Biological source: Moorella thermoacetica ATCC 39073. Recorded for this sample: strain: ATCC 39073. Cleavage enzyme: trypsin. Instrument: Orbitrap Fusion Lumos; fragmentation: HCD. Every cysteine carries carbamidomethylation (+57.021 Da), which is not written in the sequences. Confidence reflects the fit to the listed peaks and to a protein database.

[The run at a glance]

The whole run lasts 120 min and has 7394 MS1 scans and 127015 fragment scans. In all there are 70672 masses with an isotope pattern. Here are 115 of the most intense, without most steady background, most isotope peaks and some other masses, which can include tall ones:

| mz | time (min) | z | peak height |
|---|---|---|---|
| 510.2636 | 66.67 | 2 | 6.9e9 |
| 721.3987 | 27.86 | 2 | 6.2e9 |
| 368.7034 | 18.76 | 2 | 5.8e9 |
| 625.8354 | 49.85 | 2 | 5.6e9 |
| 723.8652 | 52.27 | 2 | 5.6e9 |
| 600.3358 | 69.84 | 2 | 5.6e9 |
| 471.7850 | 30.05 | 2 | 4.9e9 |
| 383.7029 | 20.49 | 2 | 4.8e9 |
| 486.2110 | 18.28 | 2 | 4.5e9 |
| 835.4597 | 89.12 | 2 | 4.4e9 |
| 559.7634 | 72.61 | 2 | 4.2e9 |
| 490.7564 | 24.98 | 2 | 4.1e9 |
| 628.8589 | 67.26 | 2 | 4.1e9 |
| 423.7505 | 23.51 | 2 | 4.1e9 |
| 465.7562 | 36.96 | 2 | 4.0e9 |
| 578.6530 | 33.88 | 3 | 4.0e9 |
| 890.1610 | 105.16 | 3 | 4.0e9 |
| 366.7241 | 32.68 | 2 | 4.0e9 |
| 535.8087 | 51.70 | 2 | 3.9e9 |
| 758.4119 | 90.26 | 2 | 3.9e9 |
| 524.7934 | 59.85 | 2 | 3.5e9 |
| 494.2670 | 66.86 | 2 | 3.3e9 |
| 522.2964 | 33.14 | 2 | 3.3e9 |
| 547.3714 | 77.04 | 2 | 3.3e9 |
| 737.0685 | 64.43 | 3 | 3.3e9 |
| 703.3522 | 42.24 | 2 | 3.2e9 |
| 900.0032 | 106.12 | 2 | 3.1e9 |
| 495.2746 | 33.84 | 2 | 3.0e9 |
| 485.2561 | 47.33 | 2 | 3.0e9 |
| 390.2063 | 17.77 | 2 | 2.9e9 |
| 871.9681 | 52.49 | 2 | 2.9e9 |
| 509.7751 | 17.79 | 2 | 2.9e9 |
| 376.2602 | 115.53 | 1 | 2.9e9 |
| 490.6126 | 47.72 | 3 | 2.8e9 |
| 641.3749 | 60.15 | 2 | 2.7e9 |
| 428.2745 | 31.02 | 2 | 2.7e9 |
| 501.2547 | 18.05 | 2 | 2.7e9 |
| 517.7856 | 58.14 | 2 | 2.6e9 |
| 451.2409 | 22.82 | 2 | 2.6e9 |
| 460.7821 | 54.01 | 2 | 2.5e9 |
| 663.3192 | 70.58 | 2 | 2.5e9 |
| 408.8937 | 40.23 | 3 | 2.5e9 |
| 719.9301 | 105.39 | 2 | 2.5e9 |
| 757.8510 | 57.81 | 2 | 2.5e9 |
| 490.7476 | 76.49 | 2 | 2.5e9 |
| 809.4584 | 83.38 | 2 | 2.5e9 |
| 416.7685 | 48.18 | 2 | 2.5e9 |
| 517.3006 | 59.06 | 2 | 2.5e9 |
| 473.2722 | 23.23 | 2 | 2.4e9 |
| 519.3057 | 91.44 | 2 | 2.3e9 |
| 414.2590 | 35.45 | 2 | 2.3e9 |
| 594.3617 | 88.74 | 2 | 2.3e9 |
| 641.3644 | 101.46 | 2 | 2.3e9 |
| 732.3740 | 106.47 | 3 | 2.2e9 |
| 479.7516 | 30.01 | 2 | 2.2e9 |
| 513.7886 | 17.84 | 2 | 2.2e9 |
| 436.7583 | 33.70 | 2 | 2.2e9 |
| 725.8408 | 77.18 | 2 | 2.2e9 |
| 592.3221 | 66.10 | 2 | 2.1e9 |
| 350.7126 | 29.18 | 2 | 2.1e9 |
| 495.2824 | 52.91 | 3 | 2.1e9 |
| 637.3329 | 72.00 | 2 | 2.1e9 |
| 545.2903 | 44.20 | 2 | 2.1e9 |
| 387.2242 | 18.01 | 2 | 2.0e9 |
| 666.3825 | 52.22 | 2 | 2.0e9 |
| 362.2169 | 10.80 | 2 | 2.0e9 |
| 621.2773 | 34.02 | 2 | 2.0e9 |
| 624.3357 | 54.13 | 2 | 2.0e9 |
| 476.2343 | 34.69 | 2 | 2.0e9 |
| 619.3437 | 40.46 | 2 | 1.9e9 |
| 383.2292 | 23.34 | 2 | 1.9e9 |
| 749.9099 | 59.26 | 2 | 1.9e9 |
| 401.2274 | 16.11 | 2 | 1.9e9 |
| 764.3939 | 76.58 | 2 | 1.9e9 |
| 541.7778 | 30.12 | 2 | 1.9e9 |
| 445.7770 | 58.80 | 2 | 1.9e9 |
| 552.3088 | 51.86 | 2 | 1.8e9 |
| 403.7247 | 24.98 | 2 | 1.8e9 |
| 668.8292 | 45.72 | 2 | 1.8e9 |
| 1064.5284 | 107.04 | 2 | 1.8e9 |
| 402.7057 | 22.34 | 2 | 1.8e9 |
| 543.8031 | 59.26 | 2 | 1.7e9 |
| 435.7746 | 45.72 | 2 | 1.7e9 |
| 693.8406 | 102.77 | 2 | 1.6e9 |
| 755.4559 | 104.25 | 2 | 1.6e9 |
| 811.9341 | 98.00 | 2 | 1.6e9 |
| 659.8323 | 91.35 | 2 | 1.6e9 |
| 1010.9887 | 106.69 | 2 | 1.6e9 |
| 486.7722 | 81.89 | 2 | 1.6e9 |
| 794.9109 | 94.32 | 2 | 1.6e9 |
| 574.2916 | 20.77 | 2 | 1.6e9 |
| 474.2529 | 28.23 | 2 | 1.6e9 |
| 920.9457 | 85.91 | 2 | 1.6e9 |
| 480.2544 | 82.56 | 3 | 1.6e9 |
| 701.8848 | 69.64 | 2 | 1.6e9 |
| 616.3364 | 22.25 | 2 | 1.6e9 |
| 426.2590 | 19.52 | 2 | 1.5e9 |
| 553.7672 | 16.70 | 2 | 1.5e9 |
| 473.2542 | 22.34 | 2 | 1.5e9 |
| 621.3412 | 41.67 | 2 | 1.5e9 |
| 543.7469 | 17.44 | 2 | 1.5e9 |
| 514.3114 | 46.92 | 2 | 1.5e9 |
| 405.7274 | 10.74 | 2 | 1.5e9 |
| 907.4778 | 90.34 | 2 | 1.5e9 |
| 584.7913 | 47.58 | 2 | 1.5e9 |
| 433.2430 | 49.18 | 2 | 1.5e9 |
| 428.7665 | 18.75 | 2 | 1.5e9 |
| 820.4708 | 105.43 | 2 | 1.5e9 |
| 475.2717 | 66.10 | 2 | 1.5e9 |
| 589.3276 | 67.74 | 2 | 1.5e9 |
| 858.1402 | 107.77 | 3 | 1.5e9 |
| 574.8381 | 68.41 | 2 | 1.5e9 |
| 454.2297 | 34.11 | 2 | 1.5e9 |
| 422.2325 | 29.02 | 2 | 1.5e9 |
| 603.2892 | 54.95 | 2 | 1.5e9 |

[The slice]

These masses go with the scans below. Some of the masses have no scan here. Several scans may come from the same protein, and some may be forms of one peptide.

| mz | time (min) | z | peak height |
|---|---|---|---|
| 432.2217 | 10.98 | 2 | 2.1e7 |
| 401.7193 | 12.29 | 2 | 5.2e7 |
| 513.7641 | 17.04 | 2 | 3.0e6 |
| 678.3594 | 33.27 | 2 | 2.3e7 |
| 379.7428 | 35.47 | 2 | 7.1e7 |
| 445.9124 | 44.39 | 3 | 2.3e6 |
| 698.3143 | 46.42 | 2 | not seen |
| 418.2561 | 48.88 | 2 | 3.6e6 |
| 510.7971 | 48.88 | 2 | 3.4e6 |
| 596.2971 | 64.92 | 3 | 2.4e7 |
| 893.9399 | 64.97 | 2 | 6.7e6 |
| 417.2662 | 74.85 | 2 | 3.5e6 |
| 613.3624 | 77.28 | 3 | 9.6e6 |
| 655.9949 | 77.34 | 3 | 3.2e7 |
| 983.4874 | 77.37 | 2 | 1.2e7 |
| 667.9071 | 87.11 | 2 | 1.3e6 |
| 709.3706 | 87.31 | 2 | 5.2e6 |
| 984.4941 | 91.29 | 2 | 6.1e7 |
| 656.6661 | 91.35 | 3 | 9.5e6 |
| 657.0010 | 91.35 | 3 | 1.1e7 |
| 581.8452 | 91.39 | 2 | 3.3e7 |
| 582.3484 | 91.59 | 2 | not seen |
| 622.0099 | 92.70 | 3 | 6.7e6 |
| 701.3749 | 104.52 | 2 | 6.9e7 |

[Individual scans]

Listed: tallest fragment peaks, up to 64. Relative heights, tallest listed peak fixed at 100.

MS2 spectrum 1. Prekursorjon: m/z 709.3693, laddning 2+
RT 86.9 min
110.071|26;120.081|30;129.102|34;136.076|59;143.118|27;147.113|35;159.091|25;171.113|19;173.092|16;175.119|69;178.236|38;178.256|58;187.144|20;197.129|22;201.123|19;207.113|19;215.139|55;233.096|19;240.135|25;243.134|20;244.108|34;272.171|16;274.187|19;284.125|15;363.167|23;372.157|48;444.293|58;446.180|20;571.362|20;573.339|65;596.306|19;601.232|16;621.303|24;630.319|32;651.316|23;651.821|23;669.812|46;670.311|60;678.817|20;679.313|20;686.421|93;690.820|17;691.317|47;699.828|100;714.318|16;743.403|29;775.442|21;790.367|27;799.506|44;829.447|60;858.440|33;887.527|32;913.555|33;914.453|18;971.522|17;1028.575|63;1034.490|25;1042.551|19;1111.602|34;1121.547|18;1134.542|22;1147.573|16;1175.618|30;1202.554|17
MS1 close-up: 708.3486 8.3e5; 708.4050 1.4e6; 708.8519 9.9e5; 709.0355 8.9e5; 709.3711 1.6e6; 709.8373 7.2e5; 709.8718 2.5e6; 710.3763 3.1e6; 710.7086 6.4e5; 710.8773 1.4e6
Annotation:
* 175.119 = y1
* 215.139 = a2
* 243.134 = b2
* 274.187 = y2
* 372.157 = b3-H2O
* 444.293 = y4
* 573.339 = y5
* 601.232 = b5-H2O
* 686.421 = y6
* 714.318 = b6-H2O
* 799.506 = y7
* 913.555 = y8
* 1028.575 = y9
* 1175.618 = y10
Match: EIM[Oxidation]DNLLEGIVR
Posterior probability: 99%
From: Anti-sigma-factor antagonist (STAS) domain protein (Moth_1475, Q2RIF4)

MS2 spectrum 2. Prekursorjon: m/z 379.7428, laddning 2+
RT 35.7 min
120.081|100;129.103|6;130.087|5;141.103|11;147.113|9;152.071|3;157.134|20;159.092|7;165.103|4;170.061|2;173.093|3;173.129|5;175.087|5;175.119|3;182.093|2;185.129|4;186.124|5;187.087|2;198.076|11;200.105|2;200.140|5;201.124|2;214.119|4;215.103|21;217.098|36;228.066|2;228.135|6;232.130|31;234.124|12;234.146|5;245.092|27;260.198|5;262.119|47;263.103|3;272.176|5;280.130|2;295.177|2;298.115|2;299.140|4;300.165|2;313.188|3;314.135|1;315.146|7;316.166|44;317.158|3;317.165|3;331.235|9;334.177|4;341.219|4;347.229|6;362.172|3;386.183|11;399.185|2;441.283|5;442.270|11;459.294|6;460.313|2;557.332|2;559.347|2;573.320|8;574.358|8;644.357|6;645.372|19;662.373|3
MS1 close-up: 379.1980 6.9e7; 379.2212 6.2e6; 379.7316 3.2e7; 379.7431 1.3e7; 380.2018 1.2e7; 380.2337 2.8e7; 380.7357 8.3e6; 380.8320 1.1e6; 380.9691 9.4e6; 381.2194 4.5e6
Annotation:
* 129.103 = y1-H2O
* 130.087 = y1-NH3
* 147.113 = y1
* 157.134 = a2
* 185.129 = b2
* 234.146 = y2
* 347.229 = y3
* 460.313 = y4
* 557.332 = y5-NH3
* 574.358 = y5
Match: AINLLSK
Posterior probability: 90%
From: Anti-sigma-factor antagonist (STAS) domain protein (Moth_1475, Q2RIF4)

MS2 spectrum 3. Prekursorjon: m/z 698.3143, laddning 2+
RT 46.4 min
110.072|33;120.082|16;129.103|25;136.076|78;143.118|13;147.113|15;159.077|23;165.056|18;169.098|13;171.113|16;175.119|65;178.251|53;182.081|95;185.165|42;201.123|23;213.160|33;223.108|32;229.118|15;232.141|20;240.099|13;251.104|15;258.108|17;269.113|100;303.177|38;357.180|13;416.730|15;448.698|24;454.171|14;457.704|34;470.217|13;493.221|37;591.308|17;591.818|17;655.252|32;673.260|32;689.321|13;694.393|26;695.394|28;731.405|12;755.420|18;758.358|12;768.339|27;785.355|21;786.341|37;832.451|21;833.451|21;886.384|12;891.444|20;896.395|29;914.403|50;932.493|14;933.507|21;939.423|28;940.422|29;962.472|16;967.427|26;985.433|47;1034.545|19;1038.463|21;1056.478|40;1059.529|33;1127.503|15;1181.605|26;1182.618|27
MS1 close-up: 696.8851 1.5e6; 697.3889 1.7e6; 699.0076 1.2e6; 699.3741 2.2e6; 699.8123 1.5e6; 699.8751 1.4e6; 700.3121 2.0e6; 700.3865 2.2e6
Annotation:
* 110.072 = imm(H)
* 136.076 = imm(Y)
* 159.077 = internal-AS
* 182.081 = y1
* 201.123 = internal-DL-CO
* 229.118 = internal-DL
* 240.099 = b2-H2O
* 251.104 = y2-H2O
* 258.108 = b2
* 269.113 = y2
* 448.698 = b7-H2O²⁺
* 457.704 = b7²⁺
* 493.221 = b8²⁺
* 655.252 = b5-H2O
* 673.260 = b5
* 786.341 = b6
* 896.395 = b7-H2O
* 914.403 = b7
* 967.427 = b8-H2O
* 985.433 = b8
* 1038.463 = b9-H2O
* 1056.478 = b9
* 1127.503 = b10
Match: EQYHDLQAAASY
Posterior probability: 99%
From: Anti-sigma-factor antagonist (STAS) domain protein (Moth_1475, Q2RIF4)

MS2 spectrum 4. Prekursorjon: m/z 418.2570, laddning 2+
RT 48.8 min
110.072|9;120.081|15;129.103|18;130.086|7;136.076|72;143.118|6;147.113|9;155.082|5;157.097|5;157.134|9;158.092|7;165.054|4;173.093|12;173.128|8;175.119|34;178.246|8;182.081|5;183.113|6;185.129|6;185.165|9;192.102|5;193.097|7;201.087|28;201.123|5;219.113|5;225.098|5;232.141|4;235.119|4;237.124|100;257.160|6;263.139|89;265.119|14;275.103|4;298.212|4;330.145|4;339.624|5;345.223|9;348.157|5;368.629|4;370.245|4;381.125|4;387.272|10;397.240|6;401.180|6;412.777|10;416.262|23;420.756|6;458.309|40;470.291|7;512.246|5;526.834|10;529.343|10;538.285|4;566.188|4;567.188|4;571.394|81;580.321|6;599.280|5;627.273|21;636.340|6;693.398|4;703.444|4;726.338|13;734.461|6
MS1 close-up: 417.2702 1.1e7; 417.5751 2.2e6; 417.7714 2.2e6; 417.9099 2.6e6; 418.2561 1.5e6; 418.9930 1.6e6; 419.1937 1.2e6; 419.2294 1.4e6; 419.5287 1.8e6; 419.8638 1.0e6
Annotation:
* 136.076 = imm(Y)
* 157.134 = internal-LA-CO
* 158.092 = y1-NH3
* 175.119 = y1
* 185.129 = internal-LA
* 237.124 = a2
* 257.160 = y2-NH3
* 265.119 = b2
* 298.212 = internal-LAL
* 370.245 = y3-NH3
* 387.272 = y3
* 458.309 = y4
* 571.394 = y5
* 734.461 = y6
Match: TYLALVR
Posterior probability: 99%
From: Pseudouridine synthase (Moth_1352, Q2RIS4)

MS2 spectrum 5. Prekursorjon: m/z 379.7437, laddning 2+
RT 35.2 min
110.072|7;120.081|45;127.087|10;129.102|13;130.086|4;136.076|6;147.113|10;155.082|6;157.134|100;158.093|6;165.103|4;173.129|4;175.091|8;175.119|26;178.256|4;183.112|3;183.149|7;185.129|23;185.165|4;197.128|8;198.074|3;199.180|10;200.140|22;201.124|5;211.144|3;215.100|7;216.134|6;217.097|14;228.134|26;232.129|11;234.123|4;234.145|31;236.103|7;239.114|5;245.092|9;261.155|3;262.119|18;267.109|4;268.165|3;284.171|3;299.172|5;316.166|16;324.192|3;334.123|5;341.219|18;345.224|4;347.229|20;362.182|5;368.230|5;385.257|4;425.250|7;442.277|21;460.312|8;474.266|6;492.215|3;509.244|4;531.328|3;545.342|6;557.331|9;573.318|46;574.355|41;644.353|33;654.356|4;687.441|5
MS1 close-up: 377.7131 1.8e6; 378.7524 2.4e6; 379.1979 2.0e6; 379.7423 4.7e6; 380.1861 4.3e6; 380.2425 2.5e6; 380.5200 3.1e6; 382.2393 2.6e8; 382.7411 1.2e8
The same precursor as scan 2 and at about the same time. Shared peaks include scan 2's b2, y1, y2, y3, y4 and y5.
Annotation:
* 129.102 = y1-H2O
* 130.086 = y1-NH3
* 147.113 = y1
* 157.134 = a2
* 185.129 = b2
* 216.134 = y2-H2O
* 234.145 = y2
* 299.172 = b3
* 341.219 = internal-INL
* 347.229 = y3
* 460.312 = y4
* 557.331 = y5-NH3
* 574.355 = y5
* 687.441 = y6
Match: AINLLSK
Posterior probability: 99%
From: Anti-sigma-factor antagonist (STAS) domain protein (Moth_1475, Q2RIF4)
Probable co-eluting peptide: IAMGPLR, 2+, precursor 379.22. Ions: y1 175.119, y3 385.257, y4 442.277, y5 573.318, y6 644.353

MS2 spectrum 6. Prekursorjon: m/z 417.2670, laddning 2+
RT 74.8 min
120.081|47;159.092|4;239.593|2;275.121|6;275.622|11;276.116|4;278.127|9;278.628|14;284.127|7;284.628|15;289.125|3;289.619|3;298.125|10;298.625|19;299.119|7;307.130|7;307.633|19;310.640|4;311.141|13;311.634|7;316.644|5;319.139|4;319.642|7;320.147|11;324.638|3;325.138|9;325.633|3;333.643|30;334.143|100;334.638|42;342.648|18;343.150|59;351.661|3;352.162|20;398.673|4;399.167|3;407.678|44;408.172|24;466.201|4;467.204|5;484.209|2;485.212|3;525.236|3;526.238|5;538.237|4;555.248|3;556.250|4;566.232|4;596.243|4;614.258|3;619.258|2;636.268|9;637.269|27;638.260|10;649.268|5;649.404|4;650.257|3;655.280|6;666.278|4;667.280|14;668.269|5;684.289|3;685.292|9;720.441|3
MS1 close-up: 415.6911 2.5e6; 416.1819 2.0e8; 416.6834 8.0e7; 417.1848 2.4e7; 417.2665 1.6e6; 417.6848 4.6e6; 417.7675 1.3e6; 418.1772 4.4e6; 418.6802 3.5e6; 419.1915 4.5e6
Annotation:
* 120.081 = imm(F)
* 649.404 = y5
* 720.441 = y6
Match: LAFLTLR
Posterior probability: 90%
From: Pseudouridine synthase (Moth_1352, Q2RIS4)

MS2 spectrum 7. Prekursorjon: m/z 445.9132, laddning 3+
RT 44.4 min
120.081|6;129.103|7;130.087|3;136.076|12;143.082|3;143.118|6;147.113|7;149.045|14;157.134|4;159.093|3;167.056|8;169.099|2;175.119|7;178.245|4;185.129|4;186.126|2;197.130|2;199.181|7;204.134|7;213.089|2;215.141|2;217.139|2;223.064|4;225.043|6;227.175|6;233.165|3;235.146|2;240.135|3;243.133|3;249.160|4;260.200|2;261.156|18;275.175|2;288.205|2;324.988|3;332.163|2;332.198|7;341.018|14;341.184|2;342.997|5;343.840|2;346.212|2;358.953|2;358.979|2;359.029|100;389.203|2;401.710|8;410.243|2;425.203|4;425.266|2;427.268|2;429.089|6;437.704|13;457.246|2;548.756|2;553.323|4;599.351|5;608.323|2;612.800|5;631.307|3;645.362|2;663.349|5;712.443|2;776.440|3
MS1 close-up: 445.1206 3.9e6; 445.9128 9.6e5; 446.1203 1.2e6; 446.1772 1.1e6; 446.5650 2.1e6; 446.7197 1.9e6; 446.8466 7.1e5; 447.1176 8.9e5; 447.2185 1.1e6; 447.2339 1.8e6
Annotation:
* 143.118 = a2
* 175.119 = y1
* 288.205 = y2
* 425.266 = y3
* 553.323 = y4
Match: GIPDANTIQHLR picked at isotope +1
Posterior probability: 40%
From: Pseudouridine synthase (Moth_1352, Q2RIS4), if the peptide is right

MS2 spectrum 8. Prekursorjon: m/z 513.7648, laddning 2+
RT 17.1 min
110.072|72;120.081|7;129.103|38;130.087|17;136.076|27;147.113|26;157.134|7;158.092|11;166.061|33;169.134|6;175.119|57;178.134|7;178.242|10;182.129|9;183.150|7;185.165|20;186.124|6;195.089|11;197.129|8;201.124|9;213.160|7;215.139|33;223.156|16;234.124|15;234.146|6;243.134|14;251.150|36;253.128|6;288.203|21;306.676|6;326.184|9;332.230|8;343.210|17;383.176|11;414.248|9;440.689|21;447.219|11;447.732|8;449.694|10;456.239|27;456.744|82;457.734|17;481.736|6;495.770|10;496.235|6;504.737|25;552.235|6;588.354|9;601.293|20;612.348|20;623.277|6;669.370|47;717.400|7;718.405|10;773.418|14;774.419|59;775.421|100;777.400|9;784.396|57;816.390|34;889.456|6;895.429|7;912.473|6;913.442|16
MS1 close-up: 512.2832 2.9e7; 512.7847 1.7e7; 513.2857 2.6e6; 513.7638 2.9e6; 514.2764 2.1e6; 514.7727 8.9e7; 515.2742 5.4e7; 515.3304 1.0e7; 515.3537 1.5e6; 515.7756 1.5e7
Annotation:
* 158.092 = y1-NH3
* 175.119 = y1
* 215.139 = a2
* 243.134 = b2
* 306.676 = y6²⁺
* 326.184 = y3-NH3
* 343.210 = y3
* 414.248 = y4
* 612.348 = y6
* 669.370 = y7
* 784.396 = y8
* 895.429 = y9-H2O
* 913.442 = y9
Match: LEDGPTAPAR
Posterior probability: 99%
From: Pseudouridine synthase (Moth_1352, Q2RIS4)

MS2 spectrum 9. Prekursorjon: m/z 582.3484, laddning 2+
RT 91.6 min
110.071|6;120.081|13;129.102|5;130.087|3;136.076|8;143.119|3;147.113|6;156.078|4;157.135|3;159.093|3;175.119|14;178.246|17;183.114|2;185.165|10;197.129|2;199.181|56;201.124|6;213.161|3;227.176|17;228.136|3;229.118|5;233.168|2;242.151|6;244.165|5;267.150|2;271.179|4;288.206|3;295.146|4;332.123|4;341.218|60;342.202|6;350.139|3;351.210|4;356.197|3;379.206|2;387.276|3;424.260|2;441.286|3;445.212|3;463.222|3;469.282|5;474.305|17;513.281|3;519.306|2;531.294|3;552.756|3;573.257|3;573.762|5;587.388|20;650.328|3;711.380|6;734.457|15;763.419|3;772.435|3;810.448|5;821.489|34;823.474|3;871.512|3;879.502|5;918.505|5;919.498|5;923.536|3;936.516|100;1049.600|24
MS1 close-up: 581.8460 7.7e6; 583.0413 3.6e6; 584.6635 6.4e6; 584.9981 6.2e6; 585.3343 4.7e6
Annotation:
* 120.081 = imm(F)
* 175.119 = y1
* 183.114 = internal-IS-H2O
* 185.165 = internal-VI-CO
* 199.181 = a2
* 201.124 = internal-IS
* 213.161 = internal-VI
* 227.176 = b2
* 229.118 = internal-LD
* 271.179 = y2-NH3
* 288.206 = y2
* 342.202 = b3
* 387.276 = y3
* 463.222 = internal-LDSF
* 474.305 = y4
* 587.388 = y5
* 734.457 = y6
* 821.489 = y7
* 918.505 = y8-H2O
* 919.498 = y8-NH3
* 936.516 = y8
* 1049.600 = y9
Match: ILDSFISVIR picked at isotope +1
Posterior probability: 99%
From: Anti-sigma-factor antagonist (STAS) domain protein (Moth_1475, Q2RIF4)

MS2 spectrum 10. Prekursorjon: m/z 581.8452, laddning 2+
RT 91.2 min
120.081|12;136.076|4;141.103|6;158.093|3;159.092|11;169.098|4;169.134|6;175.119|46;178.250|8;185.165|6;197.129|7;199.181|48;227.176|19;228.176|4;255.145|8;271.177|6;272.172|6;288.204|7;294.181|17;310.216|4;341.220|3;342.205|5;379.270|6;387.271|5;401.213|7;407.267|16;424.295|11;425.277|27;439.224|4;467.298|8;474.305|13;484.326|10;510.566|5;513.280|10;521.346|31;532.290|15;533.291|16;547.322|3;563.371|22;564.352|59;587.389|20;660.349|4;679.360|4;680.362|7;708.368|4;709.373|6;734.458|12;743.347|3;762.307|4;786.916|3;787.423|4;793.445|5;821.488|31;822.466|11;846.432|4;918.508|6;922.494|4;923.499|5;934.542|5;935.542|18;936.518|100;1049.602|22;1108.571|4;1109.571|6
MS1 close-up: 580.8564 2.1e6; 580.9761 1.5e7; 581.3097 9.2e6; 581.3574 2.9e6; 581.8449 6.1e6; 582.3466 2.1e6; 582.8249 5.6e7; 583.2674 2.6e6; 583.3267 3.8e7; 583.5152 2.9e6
Annotation:
* 120.081 = imm(F)
* 158.093 = y1-NH3
* 175.119 = y1
* 199.181 = a2
* 227.176 = b2
* 228.176 = b2 iso1
* 271.177 = y2-NH3
* 288.204 = y2
* 342.205 = b3
* 387.271 = y3
* 474.305 = y4
* 587.389 = y5
* 734.458 = y6
* 821.488 = y7
* 918.508 = y8-H2O
* 936.518 = y8
* 1049.602 = y9
Match: ILDSFISVIR
Posterior probability: 99%
From: Anti-sigma-factor antagonist (STAS) domain protein (Moth_1475, Q2RIF4)

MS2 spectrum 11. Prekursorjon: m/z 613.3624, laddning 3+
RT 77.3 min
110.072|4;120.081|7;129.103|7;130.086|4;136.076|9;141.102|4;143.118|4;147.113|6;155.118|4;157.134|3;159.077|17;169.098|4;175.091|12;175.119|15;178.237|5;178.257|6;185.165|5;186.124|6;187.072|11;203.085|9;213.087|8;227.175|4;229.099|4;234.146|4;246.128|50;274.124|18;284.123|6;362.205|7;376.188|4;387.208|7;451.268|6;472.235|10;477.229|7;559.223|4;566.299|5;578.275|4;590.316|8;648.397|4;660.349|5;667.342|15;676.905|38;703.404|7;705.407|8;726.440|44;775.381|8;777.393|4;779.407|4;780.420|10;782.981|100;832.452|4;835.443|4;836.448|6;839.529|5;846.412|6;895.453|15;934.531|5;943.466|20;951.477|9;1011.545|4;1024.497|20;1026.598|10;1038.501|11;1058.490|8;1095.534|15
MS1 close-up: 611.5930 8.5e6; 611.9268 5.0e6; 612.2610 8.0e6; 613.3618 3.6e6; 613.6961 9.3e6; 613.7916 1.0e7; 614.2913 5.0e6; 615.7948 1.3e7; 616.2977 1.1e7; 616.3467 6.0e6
Annotation:
* 175.119 = y1
* 227.175 = internal-IL
* 246.128 = a2
* 274.124 = b2
* 387.208 = b3
* 648.397 = y11²⁺
* 676.905 = y12²⁺
* 726.440 = y13²⁺
* 782.981 = y14²⁺
* 839.529 = y15²⁺
* 1026.598 = y9
Match: CILVGIRPELAQTIVR
Posterior probability: 90%
From: Anti-sigma-factor antagonist (STAS) domain protein (Moth_1475, Q2RIF4)
Probable co-eluting peptide: MAEDLTDYLR, 2+, precursor 613.79. Ions: b2 203.085, y3 451.268, y4 566.299, y5 667.342, y7 895.453, y8 1024.497, y9 1095.534

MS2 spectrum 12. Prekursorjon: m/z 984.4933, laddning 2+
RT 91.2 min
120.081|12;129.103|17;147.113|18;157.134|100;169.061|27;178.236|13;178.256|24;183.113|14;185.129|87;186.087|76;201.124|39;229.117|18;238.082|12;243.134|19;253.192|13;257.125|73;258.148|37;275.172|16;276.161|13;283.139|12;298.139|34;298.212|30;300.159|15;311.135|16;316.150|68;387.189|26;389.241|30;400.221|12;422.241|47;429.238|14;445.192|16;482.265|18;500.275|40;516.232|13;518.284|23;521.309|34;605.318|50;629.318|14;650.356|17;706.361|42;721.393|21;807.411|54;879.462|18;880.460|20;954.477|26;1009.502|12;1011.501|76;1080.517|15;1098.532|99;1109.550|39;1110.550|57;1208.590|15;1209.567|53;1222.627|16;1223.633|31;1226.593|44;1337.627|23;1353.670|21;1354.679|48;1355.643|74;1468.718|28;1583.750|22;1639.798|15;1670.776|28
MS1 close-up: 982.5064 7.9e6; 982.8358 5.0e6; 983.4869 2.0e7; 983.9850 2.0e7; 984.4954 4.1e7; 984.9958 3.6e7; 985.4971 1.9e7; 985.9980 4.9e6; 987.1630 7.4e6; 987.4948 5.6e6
Annotation:
* 120.081 = imm(F)
* 129.103 = y1-H2O
* 147.113 = y1
* 157.134 = a2
* 183.113 = internal-LS-H2O
* 185.129 = b2
* 201.124 = internal-LS
* 229.117 = internal-DL
* 243.134 = internal-LE
* 258.148 = y2-H2O
* 298.139 = internal-LSD-H2O
* 298.212 = b3
* 316.150 = internal-LSD
* 389.241 = y3
* 429.238 = internal-ILSD
* 445.192 = internal-SDLE
* 482.265 = b5-H2O
* 500.275 = b5
* 518.284 = y4
* 605.318 = y5
* 706.361 = y6
* 807.411 = y7
* 954.477 = y8
* 1011.501 = y9
* 1080.517 = y10-H2O
* 1098.532 = y10
* 1208.590 = y11-H2O
* 1209.567 = y11-NH3
* 1226.593 = y11
* 1337.627 = y12-H2O
* 1355.643 = y12
* 1468.718 = y13
* 1583.750 = y14
* 1670.776 = y15
Match: AILSDLEQSGFTTSELEK
Posterior probability: 99%
From: Anti-sigma-factor antagonist (STAS) domain protein (Moth_1475, Q2RIF4)
Probable co-eluting peptide: GQAAGDLMITESAAEVFQK, 2+, precursor 983.48. Ions: b2 186.087, b3 257.125, y2 275.172, y3 422.241, y4 521.309, y5 650.356, y6 721.393, y8 879.462, y10 1109.550, y11 1222.627, y12 1353.670

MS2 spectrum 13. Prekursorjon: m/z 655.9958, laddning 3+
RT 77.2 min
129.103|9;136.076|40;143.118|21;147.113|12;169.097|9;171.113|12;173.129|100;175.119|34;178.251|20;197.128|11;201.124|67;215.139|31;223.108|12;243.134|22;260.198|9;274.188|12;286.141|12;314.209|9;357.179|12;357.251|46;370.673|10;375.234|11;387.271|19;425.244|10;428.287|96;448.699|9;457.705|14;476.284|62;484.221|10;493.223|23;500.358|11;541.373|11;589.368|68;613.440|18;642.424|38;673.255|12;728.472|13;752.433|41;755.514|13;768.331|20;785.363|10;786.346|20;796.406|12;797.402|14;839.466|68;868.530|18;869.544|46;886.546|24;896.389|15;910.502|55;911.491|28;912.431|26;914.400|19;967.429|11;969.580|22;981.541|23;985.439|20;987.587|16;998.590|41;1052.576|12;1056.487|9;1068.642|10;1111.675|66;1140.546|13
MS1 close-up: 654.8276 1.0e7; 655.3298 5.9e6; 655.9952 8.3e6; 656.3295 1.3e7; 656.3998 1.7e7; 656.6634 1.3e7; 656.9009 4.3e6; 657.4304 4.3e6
Against scan 3, the neutral mass is about 570.35 Da heavier. Shared peaks include that scan's b5, b6, b7, b7²⁺, b8 and b8²⁺. Moved by the same mass: that scan's y1 to 752.433 (y6 here), y2 to 839.466 (y7 here).
Annotation:
* 136.076 = imm(Y)
* 175.119 = y1
* 274.188 = y2
* 357.179 = internal-DLQ
* 375.234 = y3
* 448.699 = b7-H2O²⁺
* 457.705 = b7²⁺
* 476.284 = y4
* 484.221 = b8-H2O²⁺
* 493.223 = b8²⁺
* 589.368 = y5
* 673.255 = b5
* 752.433 = y6
* 768.331 = b6-H2O
* 786.346 = b6
* 839.466 = y7
* 896.389 = b7-H2O
* 910.502 = y8
* 914.400 = b7
* 967.429 = b8-H2O
* 981.541 = y9
* 985.439 = b8
* 1052.576 = y10
Match: EQYHDLQAAASYITTVR
Posterior probability: 99%
From: Anti-sigma-factor antagonist (STAS) domain protein (Moth_1475, Q2RIF4)
Probable co-eluting peptide: TVLENITLAPIK, 2+, precursor 656.40. Ions: y1 147.113, b2 201.124, y2 260.198, b3 314.209, y3 357.251, y4 428.287, y5 541.373, y6 642.424, y8 869.544, y9 998.590, y10 1111.675

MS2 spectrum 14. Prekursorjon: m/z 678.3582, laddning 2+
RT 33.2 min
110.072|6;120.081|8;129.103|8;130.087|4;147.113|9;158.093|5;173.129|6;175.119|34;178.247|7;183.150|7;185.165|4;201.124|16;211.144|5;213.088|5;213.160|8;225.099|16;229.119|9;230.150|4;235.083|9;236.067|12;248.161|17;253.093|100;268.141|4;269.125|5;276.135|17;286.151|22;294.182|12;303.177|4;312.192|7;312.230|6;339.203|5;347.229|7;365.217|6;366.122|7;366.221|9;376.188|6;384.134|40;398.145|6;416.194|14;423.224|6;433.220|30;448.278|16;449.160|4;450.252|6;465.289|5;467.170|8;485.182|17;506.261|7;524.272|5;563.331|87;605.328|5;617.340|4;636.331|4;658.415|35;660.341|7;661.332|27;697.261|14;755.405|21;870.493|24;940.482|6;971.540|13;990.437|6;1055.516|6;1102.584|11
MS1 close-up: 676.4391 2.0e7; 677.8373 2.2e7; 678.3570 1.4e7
Annotation:
* 158.093 = y1-NH3
* 173.129 = a2
* 175.119 = y1
* 201.124 = b2
* 286.151 = y2-H2O
* 755.405 = y7
* 940.482 = y9
* 1055.516 = y10
Match: VTVDGQPVTGPER picked at isotope +1
Posterior probability: 75%
From: Pseudouridine synthase (Moth_1352, Q2RIS4), if the peptide is right

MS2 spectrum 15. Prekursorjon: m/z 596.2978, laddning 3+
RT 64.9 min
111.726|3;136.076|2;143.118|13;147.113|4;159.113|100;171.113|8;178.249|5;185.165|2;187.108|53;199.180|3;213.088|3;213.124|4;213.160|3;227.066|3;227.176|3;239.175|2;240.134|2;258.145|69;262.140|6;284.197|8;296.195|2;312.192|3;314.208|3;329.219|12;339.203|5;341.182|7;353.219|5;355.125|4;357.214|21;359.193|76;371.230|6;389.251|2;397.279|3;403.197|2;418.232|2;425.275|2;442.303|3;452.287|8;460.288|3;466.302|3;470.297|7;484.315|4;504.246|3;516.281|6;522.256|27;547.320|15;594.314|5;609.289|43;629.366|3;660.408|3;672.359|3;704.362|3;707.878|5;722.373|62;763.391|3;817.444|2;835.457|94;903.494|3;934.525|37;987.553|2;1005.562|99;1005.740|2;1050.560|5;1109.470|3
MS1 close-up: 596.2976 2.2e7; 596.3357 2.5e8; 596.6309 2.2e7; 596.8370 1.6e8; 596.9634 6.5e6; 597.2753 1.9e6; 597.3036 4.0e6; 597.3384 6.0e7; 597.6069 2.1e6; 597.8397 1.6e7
Annotation:
* 227.066 = b2-H2O
* 355.125 = b3-H2O
* 389.251 = y3
* 460.288 = y4
* 547.320 = y5
* 594.314 = y10²⁺
* 660.408 = y6
* 672.359 = y12²⁺
* 707.878 = y13²⁺
* 763.391 = y14-NH3²⁺
* 903.494 = y8
* 1050.560 = y9
* 1109.470 = b10-H2O
Match: EDQAGVHFNEISALTR
Posterior probability: 90%
From: Anti-sigma-factor antagonist (STAS) domain protein (Moth_1475, Q2RIF4)
Probable co-eluting peptide: SVAVLLSYPDK, 2+, precursor 596.34. Ions: y1 147.113, b2 187.108, b3 258.145, y2 262.140, b4 357.214, y3 359.193, b5 470.297, y4 522.256, y5 609.289, y6 722.373, y7 835.457, y8 934.525, y9 1005.562

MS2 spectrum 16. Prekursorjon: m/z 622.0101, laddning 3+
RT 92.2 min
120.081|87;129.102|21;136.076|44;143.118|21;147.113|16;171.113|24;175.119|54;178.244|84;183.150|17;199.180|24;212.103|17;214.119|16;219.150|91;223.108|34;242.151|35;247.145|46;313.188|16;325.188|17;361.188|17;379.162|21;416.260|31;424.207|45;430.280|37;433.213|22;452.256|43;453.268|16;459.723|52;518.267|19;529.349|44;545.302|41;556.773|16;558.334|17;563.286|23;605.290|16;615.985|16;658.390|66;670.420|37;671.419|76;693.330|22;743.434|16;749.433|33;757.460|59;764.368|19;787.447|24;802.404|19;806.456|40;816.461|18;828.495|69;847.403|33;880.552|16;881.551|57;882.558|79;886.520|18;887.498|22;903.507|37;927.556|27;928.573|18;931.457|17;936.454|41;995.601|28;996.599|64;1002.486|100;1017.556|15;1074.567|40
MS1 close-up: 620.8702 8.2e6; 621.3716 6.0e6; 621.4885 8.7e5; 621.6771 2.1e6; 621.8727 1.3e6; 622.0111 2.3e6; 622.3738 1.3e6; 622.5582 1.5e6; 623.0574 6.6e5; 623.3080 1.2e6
Annotation: no assignments
Match: unidentified
Part of the spectrum fits: HQLENAATAVAVIEAAVR, 3+, precursor 621.68. Ions: y1 175.119, y4 416.260, y5 545.302, y6 658.390, b6 693.330, y7 757.460, b7 764.368, y8 828.495, y9 927.556, b9 936.454

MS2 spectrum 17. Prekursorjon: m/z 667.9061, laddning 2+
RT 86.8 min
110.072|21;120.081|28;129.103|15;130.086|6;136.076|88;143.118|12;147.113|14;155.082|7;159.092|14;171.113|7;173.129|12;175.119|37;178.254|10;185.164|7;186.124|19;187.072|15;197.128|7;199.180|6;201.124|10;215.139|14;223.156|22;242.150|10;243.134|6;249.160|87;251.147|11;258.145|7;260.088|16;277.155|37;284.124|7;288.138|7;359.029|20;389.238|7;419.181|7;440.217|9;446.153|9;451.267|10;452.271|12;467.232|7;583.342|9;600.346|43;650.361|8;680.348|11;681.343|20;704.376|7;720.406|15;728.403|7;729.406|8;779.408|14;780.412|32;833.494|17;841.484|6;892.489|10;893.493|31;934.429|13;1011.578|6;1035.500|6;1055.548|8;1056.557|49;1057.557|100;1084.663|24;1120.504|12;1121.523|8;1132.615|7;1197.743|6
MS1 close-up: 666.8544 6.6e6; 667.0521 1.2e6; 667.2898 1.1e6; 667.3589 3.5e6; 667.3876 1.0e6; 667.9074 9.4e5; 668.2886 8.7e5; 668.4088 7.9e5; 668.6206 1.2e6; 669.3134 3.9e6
Annotation:
* 110.072 = imm(H)
* 129.103 = y1-H2O
* 130.086 = y1-NH3
* 147.113 = y1
* 223.156 = a2
* 251.147 = b2
* 258.145 = y2-H2O
* 389.238 = y3
* 720.406 = b6
* 833.494 = b7
* 1084.663 = y9
* 1197.743 = y10
Match: HIEVLQLILEK
Posterior probability: 80%
From: Anti-sigma-factor antagonist (STAS) domain protein (Moth_1475, Q2RIF4), if the peptide is right

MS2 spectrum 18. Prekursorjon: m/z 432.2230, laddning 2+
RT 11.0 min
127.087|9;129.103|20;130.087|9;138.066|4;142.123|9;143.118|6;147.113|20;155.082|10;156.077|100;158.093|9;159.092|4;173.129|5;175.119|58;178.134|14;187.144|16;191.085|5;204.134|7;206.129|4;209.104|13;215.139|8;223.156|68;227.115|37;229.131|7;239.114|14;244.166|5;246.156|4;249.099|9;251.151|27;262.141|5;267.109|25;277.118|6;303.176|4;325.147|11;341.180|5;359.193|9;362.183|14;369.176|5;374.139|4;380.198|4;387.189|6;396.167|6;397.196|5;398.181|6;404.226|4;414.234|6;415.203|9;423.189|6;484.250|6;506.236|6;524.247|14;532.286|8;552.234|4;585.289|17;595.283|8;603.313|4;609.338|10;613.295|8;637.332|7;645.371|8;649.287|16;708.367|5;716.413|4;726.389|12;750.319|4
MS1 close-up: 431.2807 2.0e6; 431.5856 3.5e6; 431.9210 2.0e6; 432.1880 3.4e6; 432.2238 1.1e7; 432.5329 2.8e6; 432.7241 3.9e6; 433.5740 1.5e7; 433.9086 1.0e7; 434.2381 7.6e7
Annotation:
* 155.082 = b2-CH4SO
* 158.093 = y1-NH3
* 175.119 = y1
* 191.085 = a2
* 303.176 = y2
* 404.226 = y3
* 532.286 = y4
* 645.371 = y5
* 716.413 = y6
Match: M[Oxidation]ALQTQR
Posterior probability: 90%
From: Anti-sigma-factor antagonist (STAS) domain protein (Moth_1475, Q2RIF4)

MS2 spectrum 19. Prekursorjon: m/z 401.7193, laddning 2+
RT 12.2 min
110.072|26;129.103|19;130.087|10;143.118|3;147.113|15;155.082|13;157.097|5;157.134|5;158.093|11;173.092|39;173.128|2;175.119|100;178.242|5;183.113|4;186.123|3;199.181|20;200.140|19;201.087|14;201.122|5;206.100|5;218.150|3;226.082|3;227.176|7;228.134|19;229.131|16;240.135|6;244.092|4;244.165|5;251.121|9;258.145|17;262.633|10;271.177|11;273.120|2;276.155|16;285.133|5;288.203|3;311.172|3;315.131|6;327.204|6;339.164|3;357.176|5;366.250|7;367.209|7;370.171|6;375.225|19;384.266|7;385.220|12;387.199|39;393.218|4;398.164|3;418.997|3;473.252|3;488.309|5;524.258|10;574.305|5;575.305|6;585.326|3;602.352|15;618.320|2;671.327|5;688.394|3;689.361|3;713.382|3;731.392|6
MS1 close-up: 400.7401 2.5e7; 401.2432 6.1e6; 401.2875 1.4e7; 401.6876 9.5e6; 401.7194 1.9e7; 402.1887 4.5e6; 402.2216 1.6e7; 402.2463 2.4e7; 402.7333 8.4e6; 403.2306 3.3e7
Annotation:
* 129.103 = y1-H2O
* 130.087 = y1-NH3
* 147.113 = y1
* 173.092 = a2
* 201.087 = b2
* 258.145 = y2-H2O
* 276.155 = y2
* 315.131 = b3
* 327.204 = internal-NIV
* 339.164 = internal-ENI-H2O
* 357.176 = internal-ENI
* 375.225 = y3
* 488.309 = y4
* 585.326 = y5-NH3
* 602.352 = y5
* 713.382 = y6-H2O
* 731.392 = y6
Match: AENIVEK
Posterior probability: 99%
From: Anti-sigma-factor antagonist (STAS) domain protein (Moth_1475, Q2RIF4)

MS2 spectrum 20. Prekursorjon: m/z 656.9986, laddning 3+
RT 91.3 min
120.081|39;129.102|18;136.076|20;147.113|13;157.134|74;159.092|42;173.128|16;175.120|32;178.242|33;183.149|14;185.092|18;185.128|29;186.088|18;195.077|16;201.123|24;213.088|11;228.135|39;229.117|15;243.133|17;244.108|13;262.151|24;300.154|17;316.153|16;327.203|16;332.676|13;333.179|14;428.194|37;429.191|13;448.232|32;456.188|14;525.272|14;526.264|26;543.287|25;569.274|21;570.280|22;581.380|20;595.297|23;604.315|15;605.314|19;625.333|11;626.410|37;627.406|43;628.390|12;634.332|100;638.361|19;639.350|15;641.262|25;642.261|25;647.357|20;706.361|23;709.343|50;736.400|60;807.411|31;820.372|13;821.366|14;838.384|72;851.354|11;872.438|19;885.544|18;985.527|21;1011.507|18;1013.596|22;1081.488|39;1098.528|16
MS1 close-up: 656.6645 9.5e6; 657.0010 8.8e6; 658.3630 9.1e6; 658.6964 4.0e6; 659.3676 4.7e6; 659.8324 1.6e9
Annotation:
* 120.081 = imm(F)
* 129.102 = y1-H2O
* 147.113 = y1
* 157.134 = a2
* 185.128 = b2
* 605.314 = y5
* 706.361 = y6
* 807.411 = y7
* 1011.507 = y9
* 1098.528 = y10
Match: AILSDLEQSGFTTSELEK picked at isotope +1
Posterior probability: 90%
From: Anti-sigma-factor antagonist (STAS) domain protein (Moth_1475, Q2RIF4)

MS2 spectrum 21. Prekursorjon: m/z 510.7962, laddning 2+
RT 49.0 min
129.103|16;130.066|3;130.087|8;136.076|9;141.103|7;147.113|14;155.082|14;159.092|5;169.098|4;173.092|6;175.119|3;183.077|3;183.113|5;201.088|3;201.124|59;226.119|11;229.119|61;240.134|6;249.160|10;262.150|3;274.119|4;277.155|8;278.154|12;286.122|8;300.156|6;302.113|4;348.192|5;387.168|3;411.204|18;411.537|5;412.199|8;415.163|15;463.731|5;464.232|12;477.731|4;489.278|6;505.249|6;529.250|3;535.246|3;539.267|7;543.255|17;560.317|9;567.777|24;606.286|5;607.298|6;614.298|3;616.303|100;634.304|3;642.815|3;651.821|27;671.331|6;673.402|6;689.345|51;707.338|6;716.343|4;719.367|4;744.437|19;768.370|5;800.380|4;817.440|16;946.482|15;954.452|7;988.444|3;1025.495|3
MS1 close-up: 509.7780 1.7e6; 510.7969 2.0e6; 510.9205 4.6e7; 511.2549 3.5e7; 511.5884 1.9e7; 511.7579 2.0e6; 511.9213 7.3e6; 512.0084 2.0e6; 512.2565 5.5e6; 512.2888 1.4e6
Annotation:
* 136.076 = imm(Y)
* 175.119 = y1
* 249.160 = a2
* 262.150 = y2
* 277.155 = b2
* 348.192 = b3
* 489.278 = y5
* 560.317 = y6
* 673.402 = y7
* 744.437 = y8
Match: YLALAGVASR
Posterior probability: 90%
From: Pseudouridine synthase (Moth_1352, Q2RIS4)
Probable co-eluting peptide: VEAPGMEKPQWMK, 3+, precursor 510.92. Ions: y1 147.113, b2 229.119, y2 278.154, b3 300.156, y3 464.232, y5 689.345, y6 817.440, y7 946.482

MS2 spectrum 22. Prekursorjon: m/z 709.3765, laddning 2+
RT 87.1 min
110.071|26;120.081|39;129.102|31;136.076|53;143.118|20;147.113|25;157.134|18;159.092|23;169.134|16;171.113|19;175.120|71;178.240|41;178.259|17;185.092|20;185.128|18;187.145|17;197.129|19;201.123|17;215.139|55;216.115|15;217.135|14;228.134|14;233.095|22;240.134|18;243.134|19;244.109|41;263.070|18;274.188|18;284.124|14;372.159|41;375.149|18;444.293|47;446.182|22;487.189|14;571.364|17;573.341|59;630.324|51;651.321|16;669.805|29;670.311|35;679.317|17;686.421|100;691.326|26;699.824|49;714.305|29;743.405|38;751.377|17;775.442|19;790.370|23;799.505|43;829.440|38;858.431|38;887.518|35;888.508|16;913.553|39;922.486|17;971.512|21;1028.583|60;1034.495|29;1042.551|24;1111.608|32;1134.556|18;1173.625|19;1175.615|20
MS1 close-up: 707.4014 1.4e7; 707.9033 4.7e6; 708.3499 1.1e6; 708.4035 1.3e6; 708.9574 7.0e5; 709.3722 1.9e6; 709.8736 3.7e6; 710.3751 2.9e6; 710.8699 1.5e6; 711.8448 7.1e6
Same precursor as scan 1 and at about the same time. The peaks in common include scan 1's y2, y4, y5, y6, y7, y8, y9 and y10.
Annotation:
* 175.120 = y1
* 215.139 = a2
* 243.134 = b2
* 274.188 = y2
* 372.159 = b3-H2O
* 444.293 = y4
* 487.189 = b4-H2O
* 573.341 = y5
* 686.421 = y6
* 799.505 = y7
* 913.553 = y8
* 1028.583 = y9
* 1111.608 = y10-CH4SO
* 1175.615 = y10
Match: EIM[Oxidation]DNLLEGIVR
Posterior probability: 90%
From: Anti-sigma-factor antagonist (STAS) domain protein (Moth_1475, Q2RIF4)

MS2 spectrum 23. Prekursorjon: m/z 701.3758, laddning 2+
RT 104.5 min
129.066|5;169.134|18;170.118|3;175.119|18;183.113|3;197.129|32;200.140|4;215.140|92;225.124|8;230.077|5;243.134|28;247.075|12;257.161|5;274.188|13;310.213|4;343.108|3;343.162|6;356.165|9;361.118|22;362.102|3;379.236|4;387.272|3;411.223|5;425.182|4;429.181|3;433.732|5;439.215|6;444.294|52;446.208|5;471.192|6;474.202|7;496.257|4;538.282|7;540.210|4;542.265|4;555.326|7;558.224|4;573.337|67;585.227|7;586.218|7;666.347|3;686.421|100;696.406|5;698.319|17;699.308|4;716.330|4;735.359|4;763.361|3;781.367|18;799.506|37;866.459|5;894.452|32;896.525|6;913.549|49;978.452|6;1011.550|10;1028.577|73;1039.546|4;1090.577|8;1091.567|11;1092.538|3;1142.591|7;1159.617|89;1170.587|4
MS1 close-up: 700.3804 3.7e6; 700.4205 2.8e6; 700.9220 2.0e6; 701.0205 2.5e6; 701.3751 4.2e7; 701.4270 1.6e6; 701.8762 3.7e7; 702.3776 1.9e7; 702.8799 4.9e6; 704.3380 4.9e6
Against scan 1, this peptide measures about 15.99 Da lighter. Shared peaks include that scan's y1, y2, y4, y5, y6, y7, y8 and y9. Moved by the same mass: that scan's y10 to 1159.617.
Annotation:
* 175.119 = y1
* 215.140 = a2
* 225.124 = b2-H2O
* 230.077 = internal-DN
* 243.134 = b2
* 247.075 = internal-MD
* 257.161 = y2-NH3
* 274.188 = y2
* 343.162 = internal-DNL
* 356.165 = b3-H2O
* 361.118 = internal-MDN
* 387.272 = y3
* 444.294 = y4
* 471.192 = b4-H2O
* 474.202 = internal-IMDN
* 555.326 = y5-H2O
* 573.337 = y5
* 586.218 = b5-NH3
* 686.421 = y6
* 698.319 = b6-H2O
* 699.308 = b6-NH3
* 716.330 = b6
* 799.506 = y7
* 896.525 = y8-NH3
* 913.549 = y8
* 1011.550 = y9-NH3
* 1028.577 = y9
* 1142.591 = y10-NH3
* 1159.617 = y10
Match: EIMDNLLEGIVR
Posterior probability: 99%
From: Anti-sigma-factor antagonist (STAS) domain protein (Moth_1475, Q2RIF4)

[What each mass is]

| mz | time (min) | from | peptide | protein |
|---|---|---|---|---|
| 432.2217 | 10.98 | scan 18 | M[Oxidation]ALQTQR | Anti-sigma-factor antagonist (STAS) domain protein (Q2RIF4) |
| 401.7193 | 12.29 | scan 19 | AENIVEK | Anti-sigma-factor antagonist (STAS) domain protein (Q2RIF4) |
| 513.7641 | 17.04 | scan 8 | LEDGPTAPAR | Pseudouridine synthase (Q2RIS4) |
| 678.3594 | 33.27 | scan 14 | VTVDGQPVTGPER picked at isotope +1 (uncertain) | Pseudouridine synthase (Q2RIS4), if the peptide is right |
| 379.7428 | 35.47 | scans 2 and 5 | AINLLSK | Anti-sigma-factor antagonist (STAS) domain protein (Q2RIF4) |
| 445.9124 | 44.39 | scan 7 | GIPDANTIQHLR picked at isotope +1 (only a guess) | Pseudouridine synthase (Q2RIS4), if the peptide is right |
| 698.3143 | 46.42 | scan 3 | EQYHDLQAAASY | Anti-sigma-factor antagonist (STAS) domain protein (Q2RIF4) |
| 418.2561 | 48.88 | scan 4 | TYLALVR | Pseudouridine synthase (Q2RIS4) |
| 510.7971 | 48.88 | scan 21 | YLALAGVASR | Pseudouridine synthase (Q2RIS4) |
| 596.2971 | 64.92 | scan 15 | EDQAGVHFNEISALTR | Anti-sigma-factor antagonist (STAS) domain protein (Q2RIF4) |
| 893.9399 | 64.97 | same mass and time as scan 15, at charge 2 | EDQAGVHFNEISALTR | Anti-sigma-factor antagonist (STAS) domain protein (Q2RIF4) |
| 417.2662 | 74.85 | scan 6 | LAFLTLR | Pseudouridine synthase (Q2RIS4) |
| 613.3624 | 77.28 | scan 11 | CILVGIRPELAQTIVR | Anti-sigma-factor antagonist (STAS) domain protein (Q2RIF4) |
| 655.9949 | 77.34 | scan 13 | EQYHDLQAAASYITTVR | Anti-sigma-factor antagonist (STAS) domain protein (Q2RIF4) |
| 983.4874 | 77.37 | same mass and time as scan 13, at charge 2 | EQYHDLQAAASYITTVR | Anti-sigma-factor antagonist (STAS) domain protein (Q2RIF4) |
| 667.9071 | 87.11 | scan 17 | HIEVLQLILEK (uncertain) | Anti-sigma-factor antagonist (STAS) domain protein (Q2RIF4), if the peptide is right |
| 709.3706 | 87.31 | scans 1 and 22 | EIM[Oxidation]DNLLEGIVR | Anti-sigma-factor antagonist (STAS) domain protein (Q2RIF4) |
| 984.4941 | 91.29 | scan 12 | AILSDLEQSGFTTSELEK | Anti-sigma-factor antagonist (STAS) domain protein (Q2RIF4) |
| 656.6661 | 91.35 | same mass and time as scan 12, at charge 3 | AILSDLEQSGFTTSELEK | Anti-sigma-factor antagonist (STAS) domain protein (Q2RIF4) |
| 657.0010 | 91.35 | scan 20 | AILSDLEQSGFTTSELEK picked at isotope +1 | Anti-sigma-factor antagonist (STAS) domain protein (Q2RIF4) |
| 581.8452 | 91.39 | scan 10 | ILDSFISVIR | Anti-sigma-factor antagonist (STAS) domain protein (Q2RIF4) |
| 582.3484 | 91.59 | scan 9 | ILDSFISVIR picked at isotope +1 | Anti-sigma-factor antagonist (STAS) domain protein (Q2RIF4) |
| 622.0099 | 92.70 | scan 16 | unknown | - |
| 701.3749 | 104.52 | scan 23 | EIMDNLLEGIVR | Anti-sigma-factor antagonist (STAS) domain protein (Q2RIF4) |

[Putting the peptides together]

- Scans 1, 2, 3, 5, 9, 10, 11, 12, 13, 15, 18, 19, 20, 22 and 23: 10 peptides of Anti-sigma-factor antagonist (STAS) domain protein (Moth_1475, Q2RIF4). These scans cover residues 9-38, 43-60, 86-112, 125-131, 171-182 and 220-235 of its 272 residues. Scan 17 may belong here too.
- Scans 4, 6, 8 and 21: 4 peptides of Pseudouridine synthase (Moth_1352, Q2RIS4). These scans cover residues 6-15, 132-138, 155-164 and 208-214 of its 240 residues. Scans 7 and 14 may belong here too.